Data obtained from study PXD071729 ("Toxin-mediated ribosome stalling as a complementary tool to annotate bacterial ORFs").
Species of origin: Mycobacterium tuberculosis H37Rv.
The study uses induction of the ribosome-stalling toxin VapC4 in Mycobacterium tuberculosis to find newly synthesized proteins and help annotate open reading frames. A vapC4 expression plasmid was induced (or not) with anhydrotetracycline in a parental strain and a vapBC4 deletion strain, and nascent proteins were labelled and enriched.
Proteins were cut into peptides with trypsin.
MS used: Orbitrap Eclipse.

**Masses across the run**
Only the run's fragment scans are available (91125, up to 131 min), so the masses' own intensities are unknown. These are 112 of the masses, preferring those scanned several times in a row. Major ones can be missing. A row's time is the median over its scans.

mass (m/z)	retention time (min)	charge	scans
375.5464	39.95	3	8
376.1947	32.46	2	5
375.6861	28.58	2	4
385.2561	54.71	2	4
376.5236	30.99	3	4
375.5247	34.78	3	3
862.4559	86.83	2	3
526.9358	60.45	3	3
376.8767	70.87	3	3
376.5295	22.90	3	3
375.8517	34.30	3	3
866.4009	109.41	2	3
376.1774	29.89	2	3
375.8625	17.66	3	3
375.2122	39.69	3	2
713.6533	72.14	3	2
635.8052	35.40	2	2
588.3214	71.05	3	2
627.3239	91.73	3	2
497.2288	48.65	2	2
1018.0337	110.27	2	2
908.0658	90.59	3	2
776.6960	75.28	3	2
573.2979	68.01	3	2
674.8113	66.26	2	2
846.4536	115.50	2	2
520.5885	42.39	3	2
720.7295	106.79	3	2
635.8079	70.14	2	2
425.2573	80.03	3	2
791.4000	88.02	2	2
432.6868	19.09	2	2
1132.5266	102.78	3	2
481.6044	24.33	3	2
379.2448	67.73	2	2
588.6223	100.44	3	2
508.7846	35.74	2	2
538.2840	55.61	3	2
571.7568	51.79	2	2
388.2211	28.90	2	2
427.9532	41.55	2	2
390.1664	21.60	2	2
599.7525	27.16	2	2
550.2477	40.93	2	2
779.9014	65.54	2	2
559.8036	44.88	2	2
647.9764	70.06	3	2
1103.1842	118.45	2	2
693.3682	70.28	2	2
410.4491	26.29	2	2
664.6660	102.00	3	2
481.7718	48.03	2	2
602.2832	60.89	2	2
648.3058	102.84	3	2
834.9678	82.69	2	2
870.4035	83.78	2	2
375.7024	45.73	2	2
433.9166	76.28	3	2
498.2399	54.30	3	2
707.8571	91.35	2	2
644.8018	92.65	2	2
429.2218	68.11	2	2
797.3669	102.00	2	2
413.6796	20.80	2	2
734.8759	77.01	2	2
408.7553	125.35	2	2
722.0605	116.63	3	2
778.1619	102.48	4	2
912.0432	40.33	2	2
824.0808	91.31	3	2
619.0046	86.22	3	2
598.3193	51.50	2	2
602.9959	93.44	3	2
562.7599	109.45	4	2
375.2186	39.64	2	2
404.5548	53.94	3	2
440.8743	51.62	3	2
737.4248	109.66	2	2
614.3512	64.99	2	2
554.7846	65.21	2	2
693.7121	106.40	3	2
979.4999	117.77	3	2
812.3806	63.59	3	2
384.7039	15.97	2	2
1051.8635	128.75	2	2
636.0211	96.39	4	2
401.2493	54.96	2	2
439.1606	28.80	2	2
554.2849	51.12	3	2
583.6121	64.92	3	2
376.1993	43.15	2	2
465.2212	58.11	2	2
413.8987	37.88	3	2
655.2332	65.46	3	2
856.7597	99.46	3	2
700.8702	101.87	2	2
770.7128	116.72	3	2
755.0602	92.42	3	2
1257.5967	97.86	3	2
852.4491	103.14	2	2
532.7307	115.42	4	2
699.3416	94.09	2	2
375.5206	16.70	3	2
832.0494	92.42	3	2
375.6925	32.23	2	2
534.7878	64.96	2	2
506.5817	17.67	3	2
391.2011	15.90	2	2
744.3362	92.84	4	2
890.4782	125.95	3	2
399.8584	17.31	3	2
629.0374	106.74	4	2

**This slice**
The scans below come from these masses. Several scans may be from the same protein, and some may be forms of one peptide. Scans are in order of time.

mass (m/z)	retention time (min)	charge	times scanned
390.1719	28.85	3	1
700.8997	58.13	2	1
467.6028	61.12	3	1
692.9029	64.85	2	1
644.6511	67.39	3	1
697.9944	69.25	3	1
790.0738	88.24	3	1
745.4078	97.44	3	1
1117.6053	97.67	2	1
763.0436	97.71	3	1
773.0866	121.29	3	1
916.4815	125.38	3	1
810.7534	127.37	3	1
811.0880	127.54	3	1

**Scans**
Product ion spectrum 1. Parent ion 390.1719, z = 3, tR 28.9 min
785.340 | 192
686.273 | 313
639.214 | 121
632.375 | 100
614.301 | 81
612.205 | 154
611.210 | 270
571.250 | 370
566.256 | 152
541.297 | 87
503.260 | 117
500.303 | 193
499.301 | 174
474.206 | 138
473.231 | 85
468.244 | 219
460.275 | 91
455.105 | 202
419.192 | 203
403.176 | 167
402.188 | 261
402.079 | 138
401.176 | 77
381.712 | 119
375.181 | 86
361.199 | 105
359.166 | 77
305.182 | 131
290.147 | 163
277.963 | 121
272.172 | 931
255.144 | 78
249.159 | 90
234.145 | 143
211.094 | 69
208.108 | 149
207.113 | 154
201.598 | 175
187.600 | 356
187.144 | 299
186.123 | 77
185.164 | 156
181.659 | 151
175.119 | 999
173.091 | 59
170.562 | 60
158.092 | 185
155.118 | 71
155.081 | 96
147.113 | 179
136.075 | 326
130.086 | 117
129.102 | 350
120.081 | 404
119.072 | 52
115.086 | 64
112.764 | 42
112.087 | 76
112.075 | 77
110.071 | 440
Proposed peptide: [Gln->pyro-Glu]-QPGHAEFEDR, 0.99
Matched peaks: y1+ 175.119, y2+ 290.147, y3+ 419.192, y4+ 566.256, b4+ 403.176, b5+ 474.206, y1-NH3+ 158.092, y3-H2O+ 401.176, a4+ 375.181, immonium H 110.071, immonium R-NH3 112.087, immonium F 120.081

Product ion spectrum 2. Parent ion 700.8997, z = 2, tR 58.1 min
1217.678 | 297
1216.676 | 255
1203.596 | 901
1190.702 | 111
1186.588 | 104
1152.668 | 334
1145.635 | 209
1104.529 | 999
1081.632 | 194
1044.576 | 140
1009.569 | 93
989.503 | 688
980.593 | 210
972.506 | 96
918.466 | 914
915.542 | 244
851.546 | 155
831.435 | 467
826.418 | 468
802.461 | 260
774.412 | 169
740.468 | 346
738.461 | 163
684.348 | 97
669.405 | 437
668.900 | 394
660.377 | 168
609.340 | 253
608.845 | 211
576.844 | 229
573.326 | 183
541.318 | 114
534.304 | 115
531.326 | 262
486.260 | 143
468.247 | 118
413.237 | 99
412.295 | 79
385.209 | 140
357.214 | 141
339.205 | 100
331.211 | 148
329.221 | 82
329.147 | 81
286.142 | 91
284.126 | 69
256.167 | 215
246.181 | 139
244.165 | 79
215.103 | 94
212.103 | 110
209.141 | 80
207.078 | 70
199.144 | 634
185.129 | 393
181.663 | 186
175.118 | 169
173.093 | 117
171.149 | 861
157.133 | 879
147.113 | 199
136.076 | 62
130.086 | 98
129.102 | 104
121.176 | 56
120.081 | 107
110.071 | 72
Proposed peptide: AIATEIGRPVM[Oxidation]VK, 0.99
Matched peaks: y1+ 147.113, y2+ 246.181, y7+ 802.461, y8+ 915.542, y9+ 1044.576, y10+ 1145.635, y10++ 573.326, y11+ 1216.676, y11++ 608.845, b2+ 185.129, b3+ 256.167, b4+ 357.214, b5+ 486.260, y1-H2O+ 129.102, y1-NH3+ 130.086, y7-CH4SO+ 738.461, y8-CH4SO+ 851.546, y9-CH4SO+ 980.593, y10-CH4SO+ 1081.632, y11-CH4SO+ 1152.668, y11-CH4SO++ 576.844, b4-H2O+ 339.205, b5-H2O+ 468.247, a2+ 157.133, a4+ 329.221, precursor-CH4SO++ 668.900, precursor-CH4SO++ 13C 669.405, y11+ 13C 1217.678
Likely interfering peptide: VVVDASGNESIGVR/2 at m/z 701.37, with y1+ 175.118, b2+ 199.144, y3+ 331.211, b4+ 413.237, y5+ 531.326, y7+ 774.412, y8+ 831.435, y9+ 918.466, y10+ 989.503, y11+ 1104.529, y12+ 1203.596

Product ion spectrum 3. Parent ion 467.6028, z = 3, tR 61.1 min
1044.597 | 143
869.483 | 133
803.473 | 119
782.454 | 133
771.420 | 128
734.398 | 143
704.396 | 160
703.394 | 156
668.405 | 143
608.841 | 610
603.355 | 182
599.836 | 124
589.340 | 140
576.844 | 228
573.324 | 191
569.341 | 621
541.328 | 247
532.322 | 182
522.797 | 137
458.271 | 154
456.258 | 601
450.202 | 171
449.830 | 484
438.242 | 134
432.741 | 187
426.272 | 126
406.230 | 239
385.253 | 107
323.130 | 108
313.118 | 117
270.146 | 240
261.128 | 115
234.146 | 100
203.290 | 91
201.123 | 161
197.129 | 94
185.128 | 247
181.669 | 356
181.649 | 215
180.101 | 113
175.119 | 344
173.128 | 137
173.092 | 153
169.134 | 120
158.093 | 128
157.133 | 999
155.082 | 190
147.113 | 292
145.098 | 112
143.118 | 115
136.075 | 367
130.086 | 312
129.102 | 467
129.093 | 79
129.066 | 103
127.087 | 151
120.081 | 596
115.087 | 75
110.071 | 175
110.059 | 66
The same neutral mass as scan 2, at another charge, but 3 min later. The peaks in common include that scan's b2+, y1+, y9+, y10++ and y11++.
Proposed peptide: AIATEIGRPVM[Oxidation]VK, 0.99
Matched peaks: y1+ 147.113, y5+ 589.340, y8++ 458.271, y9+ 1044.597, y9++ 522.797, y10++ 573.324, y11++ 608.841, b2+ 185.128, y1-H2O+ 129.102, y1-NH3+ 130.086, y11-CH4SO++ 576.844, y11-H2O++ 599.836, a2+ 157.133
Likely interfering peptide: VRAEIVNTLTASK/3 at m/z 467.94, with y2+ 234.146, y4+ 406.230, b4+ 456.258, b5+ 569.341, b6+ 668.405, b7+ 782.454

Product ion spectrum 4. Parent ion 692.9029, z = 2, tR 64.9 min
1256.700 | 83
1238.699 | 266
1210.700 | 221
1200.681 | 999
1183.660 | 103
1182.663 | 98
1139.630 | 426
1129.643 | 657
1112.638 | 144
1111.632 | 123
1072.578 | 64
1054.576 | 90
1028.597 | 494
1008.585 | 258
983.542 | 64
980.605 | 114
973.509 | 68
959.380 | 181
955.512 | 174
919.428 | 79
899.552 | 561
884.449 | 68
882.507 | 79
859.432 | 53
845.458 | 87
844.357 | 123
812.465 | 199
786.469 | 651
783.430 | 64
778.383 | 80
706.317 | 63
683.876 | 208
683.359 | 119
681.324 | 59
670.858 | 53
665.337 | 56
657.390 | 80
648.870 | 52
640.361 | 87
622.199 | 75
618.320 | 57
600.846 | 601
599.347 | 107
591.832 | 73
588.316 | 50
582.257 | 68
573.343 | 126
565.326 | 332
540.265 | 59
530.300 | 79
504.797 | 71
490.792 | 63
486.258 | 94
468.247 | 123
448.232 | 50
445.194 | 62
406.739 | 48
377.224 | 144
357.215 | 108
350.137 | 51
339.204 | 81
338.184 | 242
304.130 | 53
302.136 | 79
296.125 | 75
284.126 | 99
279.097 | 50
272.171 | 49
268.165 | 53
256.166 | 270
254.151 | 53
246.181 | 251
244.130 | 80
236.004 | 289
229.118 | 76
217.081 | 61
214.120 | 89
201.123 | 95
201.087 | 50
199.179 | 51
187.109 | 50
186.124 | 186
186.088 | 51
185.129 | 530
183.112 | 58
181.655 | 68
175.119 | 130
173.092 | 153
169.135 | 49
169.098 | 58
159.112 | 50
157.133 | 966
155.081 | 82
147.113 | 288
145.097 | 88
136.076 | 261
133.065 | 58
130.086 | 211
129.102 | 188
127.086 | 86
Against scan 2, this peptide measures about 15.99 Da lighter. Recurring here: that scan's b2+, b3+, b4+, b5+, y1+ and y2+. Shifted by that mass, divided by the ion's charge: scan 2's y7+ to 786.469, y8+ to 899.552, y9+ to 1028.597, y10+ to 1129.643, y10++ to 565.326.
Proposed peptide: AIATEIGRPVMVK, 0.99
Matched peaks: y1+ 147.113, y2+ 246.181, y3+ 377.224, y5+ 573.343, y7+ 786.469, y8+ 899.552, y9+ 1028.597, y10+ 1129.643, y10++ 565.326, y11+ 1200.681, y11++ 600.846, y12++ 657.390, b2+ 185.129, b3+ 256.166, b4+ 357.215, b5+ 486.258, b6+ 599.347, b8+ 812.465, b8++ 406.739, b10+ 1008.585, b10++ 504.797, b11+ 1139.630, b12+ 1238.699, y1-H2O+ 129.102, y1-NH3+ 130.086, y10-H2O+ 1111.632, y11-H2O+ 1182.663, y11-NH3+ 1183.660, y12-NH3++ 648.870, b4-H2O+ 339.204, b5-H2O+ 468.247, a2+ 157.133, a12+ 1210.700, int. AT-CO 145.097, int. AT-H2O 155.081, int. AT 173.092, int. ATE-H2O 284.126, int. ATE 302.136, y10-H2O+ 13C 1112.638

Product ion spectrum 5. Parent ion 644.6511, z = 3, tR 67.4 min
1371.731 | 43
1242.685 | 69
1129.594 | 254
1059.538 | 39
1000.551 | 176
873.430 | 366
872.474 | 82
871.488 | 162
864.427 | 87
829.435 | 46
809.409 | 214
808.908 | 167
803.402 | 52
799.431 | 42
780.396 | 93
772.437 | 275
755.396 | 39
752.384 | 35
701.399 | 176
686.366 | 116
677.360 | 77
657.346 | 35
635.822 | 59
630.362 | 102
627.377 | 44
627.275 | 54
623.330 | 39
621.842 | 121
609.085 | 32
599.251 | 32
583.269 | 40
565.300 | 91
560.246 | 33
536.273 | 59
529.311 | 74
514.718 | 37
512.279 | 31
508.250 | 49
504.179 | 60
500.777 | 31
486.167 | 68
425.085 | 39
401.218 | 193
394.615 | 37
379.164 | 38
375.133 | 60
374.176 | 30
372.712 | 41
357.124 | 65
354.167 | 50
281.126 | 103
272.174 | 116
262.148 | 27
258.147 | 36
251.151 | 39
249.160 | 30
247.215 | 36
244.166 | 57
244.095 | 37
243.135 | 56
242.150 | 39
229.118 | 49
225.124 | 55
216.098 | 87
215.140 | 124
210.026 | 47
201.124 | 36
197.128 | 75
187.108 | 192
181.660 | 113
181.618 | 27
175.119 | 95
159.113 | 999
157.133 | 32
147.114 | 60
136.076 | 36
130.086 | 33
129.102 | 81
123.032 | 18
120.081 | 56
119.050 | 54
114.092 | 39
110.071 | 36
Proposed peptide: SVEGGMEIEEVAATKPER, 0.99
Matched peaks: y1+ 175.119, y3+ 401.218, y4+ 529.311, y5+ 630.362, y6+ 701.399, y7+ 772.437, y9+ 1000.551, y9++ 500.777, y10+ 1129.594, y10++ 565.300, y11+ 1242.685, y11++ 621.842, y12+ 1371.731, y12++ 686.366, y14++ 780.396, y15++ 808.908, y16++ 873.430, b2+ 187.108, y12-H2O++ 677.360, y16-H2O++ 864.427, a2+ 159.113, int. VE-CO 201.124, int. EI-CO 215.140, int. EI-H2O 225.124, int. VE 229.118, int. VAA 242.150, int. EI 243.135, int. EGG 244.095, int. MEI 374.176, int. EGGM 375.133, y15++ 13C 809.409

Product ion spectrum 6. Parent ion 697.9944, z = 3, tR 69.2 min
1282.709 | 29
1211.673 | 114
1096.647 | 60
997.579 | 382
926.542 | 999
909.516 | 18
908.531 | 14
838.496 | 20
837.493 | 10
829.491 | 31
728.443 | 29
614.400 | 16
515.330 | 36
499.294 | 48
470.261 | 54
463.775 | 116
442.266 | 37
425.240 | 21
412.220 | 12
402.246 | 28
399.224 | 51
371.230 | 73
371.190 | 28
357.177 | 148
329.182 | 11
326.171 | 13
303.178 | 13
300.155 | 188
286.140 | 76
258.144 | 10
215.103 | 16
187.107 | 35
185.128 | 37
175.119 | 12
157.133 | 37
Proposed peptide: no confident match

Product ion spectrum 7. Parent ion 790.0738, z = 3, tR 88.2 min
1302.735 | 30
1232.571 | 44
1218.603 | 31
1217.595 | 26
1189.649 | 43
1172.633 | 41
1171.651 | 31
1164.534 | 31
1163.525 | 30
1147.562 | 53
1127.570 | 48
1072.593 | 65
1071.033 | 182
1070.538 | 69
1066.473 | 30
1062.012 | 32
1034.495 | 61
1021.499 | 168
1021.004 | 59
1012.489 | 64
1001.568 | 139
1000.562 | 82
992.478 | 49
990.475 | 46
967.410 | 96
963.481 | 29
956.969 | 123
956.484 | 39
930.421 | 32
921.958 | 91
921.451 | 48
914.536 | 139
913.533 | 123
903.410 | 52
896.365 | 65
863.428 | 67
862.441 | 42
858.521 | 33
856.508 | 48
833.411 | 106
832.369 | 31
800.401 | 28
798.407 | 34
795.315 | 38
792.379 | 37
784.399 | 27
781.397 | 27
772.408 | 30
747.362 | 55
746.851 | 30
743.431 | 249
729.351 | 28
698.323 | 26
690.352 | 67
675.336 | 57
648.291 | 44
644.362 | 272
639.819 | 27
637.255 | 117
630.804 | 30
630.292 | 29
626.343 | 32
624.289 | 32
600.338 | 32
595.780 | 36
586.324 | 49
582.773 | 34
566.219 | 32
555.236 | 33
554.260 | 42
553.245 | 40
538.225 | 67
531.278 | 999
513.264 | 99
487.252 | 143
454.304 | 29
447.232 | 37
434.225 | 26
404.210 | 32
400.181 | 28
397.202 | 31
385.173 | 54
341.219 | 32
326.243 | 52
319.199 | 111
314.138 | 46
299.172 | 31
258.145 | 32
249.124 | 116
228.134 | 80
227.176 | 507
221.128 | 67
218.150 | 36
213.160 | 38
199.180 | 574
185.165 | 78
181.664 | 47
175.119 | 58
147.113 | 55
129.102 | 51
Proposed peptide: ILTEANHPLVTLVATM[Oxidation]DEAADK, 0.98
Matched peaks: y1+ 147.113, y4+ 404.210, y6+ 648.291, y7+ 795.315, y8+ 896.365, y9+ 967.410, y10+ 1066.473, y13++ 690.352, y18++ 956.484, y19++ 1021.004, b2+ 227.176, b11+ 1189.649, b12+ 1302.735, y1-H2O+ 129.102, y8-CH4SO+ 832.369, y9-CH4SO+ 903.410, y19-NH3++ 1012.489, b11-H2O+ 1171.651, b11-NH3+ 1172.633, b11-H2O++ 586.324, a2+ 199.180, precursor-NH3+++ 784.399

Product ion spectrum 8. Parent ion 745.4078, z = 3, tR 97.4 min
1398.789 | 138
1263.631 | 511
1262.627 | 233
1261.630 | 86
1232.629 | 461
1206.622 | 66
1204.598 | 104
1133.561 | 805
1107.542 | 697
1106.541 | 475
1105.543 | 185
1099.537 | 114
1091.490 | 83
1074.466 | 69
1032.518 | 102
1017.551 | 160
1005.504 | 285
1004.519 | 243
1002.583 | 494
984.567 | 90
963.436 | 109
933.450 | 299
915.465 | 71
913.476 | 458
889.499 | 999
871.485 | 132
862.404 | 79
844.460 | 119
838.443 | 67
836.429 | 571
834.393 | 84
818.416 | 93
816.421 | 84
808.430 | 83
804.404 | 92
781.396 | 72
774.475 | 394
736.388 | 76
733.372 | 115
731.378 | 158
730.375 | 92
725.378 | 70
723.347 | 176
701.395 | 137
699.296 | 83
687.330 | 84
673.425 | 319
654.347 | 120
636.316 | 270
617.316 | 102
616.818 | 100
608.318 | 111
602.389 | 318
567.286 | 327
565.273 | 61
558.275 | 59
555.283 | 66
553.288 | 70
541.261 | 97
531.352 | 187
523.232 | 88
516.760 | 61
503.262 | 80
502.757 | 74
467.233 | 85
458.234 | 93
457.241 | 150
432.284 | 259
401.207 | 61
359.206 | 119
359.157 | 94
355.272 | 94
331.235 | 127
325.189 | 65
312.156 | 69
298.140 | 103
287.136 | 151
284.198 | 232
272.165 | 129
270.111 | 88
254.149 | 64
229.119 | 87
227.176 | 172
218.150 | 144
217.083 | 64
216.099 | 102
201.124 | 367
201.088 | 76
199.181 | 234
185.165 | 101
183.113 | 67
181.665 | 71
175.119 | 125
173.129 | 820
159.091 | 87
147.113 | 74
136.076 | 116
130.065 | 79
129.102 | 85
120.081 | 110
Proposed peptide: SIAEQGHLPAEVLDTAAVTIAK, 0.99
Matched peaks: y1+ 147.113, y2+ 218.150, y3+ 331.235, y4+ 432.284, y5+ 531.352, y6+ 602.389, y7+ 673.425, y8+ 774.475, y9+ 889.499, y10+ 1002.583, y14+ 1398.789, y20++ 1017.551, b2+ 201.124, b3+ 272.165, b4+ 401.207, b7+ 723.347, b8+ 836.429, b10+ 1004.519, b10++ 502.757, b11+ 1133.561, b11++ 567.286, b12+ 1232.629, b12++ 616.818, b15++ 781.396, y1-H2O+ 129.102, y9-H2O+ 871.485, y10-H2O+ 984.567, b2-H2O+ 183.113, b3-H2O+ 254.149, b8-H2O+ 818.416, b9-H2O+ 915.465, b9-H2O++ 458.234, b11-H2O++ 558.275, a2+ 173.129, a8+ 808.430, int. AE 201.088, int. DT 217.083, int. EV 229.119, int. PAE 298.140, int. DTAA 359.157, b10++ 13C 503.262, b12++ 13C 617.316

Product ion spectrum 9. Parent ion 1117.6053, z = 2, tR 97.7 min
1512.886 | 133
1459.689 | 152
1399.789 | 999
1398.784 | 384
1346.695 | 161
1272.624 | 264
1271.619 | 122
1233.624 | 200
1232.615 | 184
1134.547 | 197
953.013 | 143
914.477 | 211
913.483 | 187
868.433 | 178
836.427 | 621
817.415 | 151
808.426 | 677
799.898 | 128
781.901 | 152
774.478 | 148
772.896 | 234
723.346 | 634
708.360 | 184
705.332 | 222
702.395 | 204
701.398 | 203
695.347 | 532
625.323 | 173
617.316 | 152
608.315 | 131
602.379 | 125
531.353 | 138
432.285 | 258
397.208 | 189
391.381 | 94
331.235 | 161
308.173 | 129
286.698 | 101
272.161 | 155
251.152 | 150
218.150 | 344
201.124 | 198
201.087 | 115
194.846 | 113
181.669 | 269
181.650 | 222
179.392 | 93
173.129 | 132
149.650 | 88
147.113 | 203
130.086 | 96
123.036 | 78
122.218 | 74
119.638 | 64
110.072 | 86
Same neutral mass as scan 8, in a different charge state and at about the same time. The peaks in common include that scan's b8+, y1+, y2+, y3+, y4+, y5+, y8+ and y14+.
Proposed peptide: SIAEQGHLPAEVLDTAAVTIAK, 0.99
Matched peaks: y1+ 147.113, y2+ 218.150, y3+ 331.235, y4+ 432.285, y5+ 531.353, y8+ 774.478, y14+ 1398.784, b2+ 201.124, b3+ 272.161, b7+ 723.346, b8+ 836.427, y1-NH3+ 130.086, b7-H2O+ 705.332, a2+ 173.129, a7+ 695.347, int. GHL 308.173, int. PAEV 397.208, int. PAEVLD 625.323, immonium H 110.072

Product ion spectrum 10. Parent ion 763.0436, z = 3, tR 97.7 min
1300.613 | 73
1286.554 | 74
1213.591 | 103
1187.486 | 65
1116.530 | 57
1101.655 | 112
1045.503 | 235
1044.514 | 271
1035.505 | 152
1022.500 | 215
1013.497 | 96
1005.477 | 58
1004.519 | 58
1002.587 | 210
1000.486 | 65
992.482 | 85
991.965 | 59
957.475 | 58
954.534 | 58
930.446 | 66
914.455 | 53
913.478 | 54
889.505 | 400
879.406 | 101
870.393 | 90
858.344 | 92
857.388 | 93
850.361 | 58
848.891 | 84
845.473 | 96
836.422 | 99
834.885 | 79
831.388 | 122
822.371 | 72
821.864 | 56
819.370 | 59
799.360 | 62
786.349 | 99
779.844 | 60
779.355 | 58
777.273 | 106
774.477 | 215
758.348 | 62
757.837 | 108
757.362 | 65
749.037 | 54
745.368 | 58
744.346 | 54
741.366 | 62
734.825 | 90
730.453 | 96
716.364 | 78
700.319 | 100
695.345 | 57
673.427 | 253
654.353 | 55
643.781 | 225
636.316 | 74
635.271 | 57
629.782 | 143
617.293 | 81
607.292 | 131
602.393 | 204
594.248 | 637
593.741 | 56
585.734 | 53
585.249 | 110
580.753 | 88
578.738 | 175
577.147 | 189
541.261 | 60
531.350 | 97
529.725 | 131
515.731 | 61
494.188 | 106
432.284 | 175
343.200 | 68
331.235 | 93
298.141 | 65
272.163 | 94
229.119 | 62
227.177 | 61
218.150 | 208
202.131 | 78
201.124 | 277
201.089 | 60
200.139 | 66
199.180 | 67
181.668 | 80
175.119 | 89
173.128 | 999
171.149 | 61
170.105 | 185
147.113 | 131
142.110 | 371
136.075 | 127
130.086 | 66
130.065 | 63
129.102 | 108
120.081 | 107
Compared with scan 8, the neutral mass is about 52.91 Da heavier. The peaks in common include scan 8's y3+, y4+, y5+, y6+, y7+, y8+, y9+ and y10+. Moved by the same mass, divided by the ion's charge: that scan's b11++ to 593.741.
Proposed peptide: SIAEQGHLPAEVLDTAAVTIAK with an iron(III) ion in place of three protons (+52.911 Da); the site is not settled, 0.90
Matched peaks: y1+ 147.113, y2+ 218.150, y3+ 331.235, y4+ 432.284, y5+ 531.350, y6+ 602.393, y7+ 673.427, y8+ 774.477, y9+ 889.505, y10+ 1002.587, y11+ 1101.655, b2+ 201.124, b3+ 272.163, b8+ 836.422, b10+ 1004.519, b11++ 593.741, b20++ 1035.505, y1-H2O+ 129.102, y1-NH3+ 130.086, y2-H2O+ 200.139, b17-NH3++ 870.393, a2+ 173.128, precursor-NH3+++ 757.362, int. TAAV 343.200

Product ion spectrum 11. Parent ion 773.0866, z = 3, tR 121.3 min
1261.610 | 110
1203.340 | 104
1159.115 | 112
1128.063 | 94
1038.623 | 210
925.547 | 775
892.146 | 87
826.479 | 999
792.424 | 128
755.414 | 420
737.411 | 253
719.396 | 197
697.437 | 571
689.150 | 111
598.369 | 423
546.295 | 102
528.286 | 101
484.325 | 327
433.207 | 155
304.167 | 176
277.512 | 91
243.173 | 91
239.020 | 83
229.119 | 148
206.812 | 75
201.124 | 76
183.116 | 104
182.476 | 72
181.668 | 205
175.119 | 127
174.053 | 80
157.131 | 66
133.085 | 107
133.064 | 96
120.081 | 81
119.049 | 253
Proposed peptide: LW[Trp->Kynurenin]ELFVAEDATLVEVNPLVR, 0.90
Matched peaks: y1+ 175.119, y4+ 484.325, y5+ 598.369, y6+ 697.437, y7+ 826.479, y8+ 925.547, y9+ 1038.623, b2+ 304.167, b3+ 433.207, b4+ 546.295, b6+ 792.424, b4-H2O+ 528.286, b11-H2O+ 1261.610, int. VE-CO 201.124, int. VE 229.119, immonium F 120.081

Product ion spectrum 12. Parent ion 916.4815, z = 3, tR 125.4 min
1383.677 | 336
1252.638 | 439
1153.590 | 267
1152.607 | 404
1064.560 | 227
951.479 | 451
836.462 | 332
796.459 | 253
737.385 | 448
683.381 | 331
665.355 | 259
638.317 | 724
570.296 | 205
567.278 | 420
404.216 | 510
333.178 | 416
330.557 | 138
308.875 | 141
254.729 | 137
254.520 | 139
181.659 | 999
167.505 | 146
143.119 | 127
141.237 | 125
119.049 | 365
Proposed peptide: LDGQVGIIGNGAGLVMSTLDVVAYAGEK, 0.99
Matched peaks: y3+ 333.178, y4+ 404.216, y5+ 567.278, y6+ 638.317, y7+ 737.385, y8+ 836.462, y9+ 951.479, y10+ 1064.560, y12+ 1252.638, y13+ 1383.677, b6+ 570.296, b7+ 683.381, b8+ 796.459, b13+ 1152.607, b7-H2O+ 665.355

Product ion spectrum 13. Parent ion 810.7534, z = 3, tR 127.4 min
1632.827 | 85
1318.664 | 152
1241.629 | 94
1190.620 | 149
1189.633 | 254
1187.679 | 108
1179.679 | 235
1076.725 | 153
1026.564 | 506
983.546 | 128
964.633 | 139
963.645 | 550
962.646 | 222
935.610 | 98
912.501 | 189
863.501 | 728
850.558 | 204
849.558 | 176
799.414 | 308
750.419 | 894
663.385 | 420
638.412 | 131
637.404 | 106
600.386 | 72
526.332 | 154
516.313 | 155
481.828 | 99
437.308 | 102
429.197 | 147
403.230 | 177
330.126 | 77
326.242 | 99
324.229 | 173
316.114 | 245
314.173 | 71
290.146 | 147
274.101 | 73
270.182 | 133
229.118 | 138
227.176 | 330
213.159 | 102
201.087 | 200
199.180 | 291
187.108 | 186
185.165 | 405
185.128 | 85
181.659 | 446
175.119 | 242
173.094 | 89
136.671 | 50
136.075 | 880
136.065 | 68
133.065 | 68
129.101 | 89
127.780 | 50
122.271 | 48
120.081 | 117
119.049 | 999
Proposed peptide: LLVAEASDIAEEYYLSFLLDR, 0.99
Matched peaks: y1+ 175.119, y2+ 290.146, y3+ 403.230, y4+ 516.313, y5+ 663.385, y6+ 750.419, y7+ 863.501, y8+ 1026.564, y9+ 1189.633, y10+ 1318.664, b2+ 227.176, b3+ 326.242, b5+ 526.332, b8+ 799.414, b9+ 912.501, b10+ 983.546, b12+ 1241.629, a2+ 199.180, int. AE-CO 173.094, int. IA 185.128, int. LV-CO 185.165, int. AE 201.087, int. LV 213.159, int. DI 229.118, int. IAE 314.173, int. DIAE 429.197, immonium F 120.081, immonium Y 136.075

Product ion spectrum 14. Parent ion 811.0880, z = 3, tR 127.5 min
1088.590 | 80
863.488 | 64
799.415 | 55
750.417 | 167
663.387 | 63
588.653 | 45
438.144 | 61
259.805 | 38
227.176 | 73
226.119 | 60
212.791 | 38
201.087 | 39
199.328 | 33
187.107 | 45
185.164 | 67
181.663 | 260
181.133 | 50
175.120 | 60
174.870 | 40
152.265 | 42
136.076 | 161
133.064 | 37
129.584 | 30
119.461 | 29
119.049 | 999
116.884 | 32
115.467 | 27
Proposed peptide: LLVAEASDIAEEYYLSFLLDR selected as M+1, 0.90
Matched peaks: y1+ 175.120, y5+ 663.387, y6+ 750.417, y7+ 863.488, b2+ 227.176, b8+ 799.415, immonium Y 136.076

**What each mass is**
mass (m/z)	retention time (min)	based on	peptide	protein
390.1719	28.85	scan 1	[Gln->pyro-Glu]-QPGHAEFEDR	sucC
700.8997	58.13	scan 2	AIATEIGRPVM[Oxidation]VK	sucC
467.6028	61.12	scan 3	AIATEIGRPVM[Oxidation]VK	sucC
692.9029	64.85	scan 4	AIATEIGRPVMVK	sucC
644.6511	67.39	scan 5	SVEGGMEIEEVAATKPER	sucC
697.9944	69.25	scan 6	unknown	-
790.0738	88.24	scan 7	ILTEANHPLVTLVATM[Oxidation]DEAADK	sucC
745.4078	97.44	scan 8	SIAEQGHLPAEVLDTAAVTIAK	sucC
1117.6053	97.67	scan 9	SIAEQGHLPAEVLDTAAVTIAK	sucC
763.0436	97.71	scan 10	SIAEQGHLPAEVLDTAAVTIAK, carrying an iron(III) ion in place of three protons (+52.911 Da) at an undetermined site	sucC
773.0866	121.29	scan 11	LW[Trp->Kynurenin]ELFVAEDATLVEVNPLVR	sucC
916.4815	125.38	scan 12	LDGQVGIIGNGAGLVMSTLDVVAYAGEK	sucC
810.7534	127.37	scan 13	LLVAEASDIAEEYYLSFLLDR	sucC
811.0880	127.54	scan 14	LLVAEASDIAEEYYLSFLLDR selected as M+1	sucC

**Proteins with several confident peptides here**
- Scans 1, 2, 3, 4, 5, 7, 8, 9, 10, 11, 12, 13 and 14: 8 peptides of Succinate--CoA ligase [ADP-forming] subunit beta (sucC, P9WGC5). These scans cover residues 33-45, 88-108, 118-135, 154-195, 218-227, 247-274 and 359-380 of its 387 residues.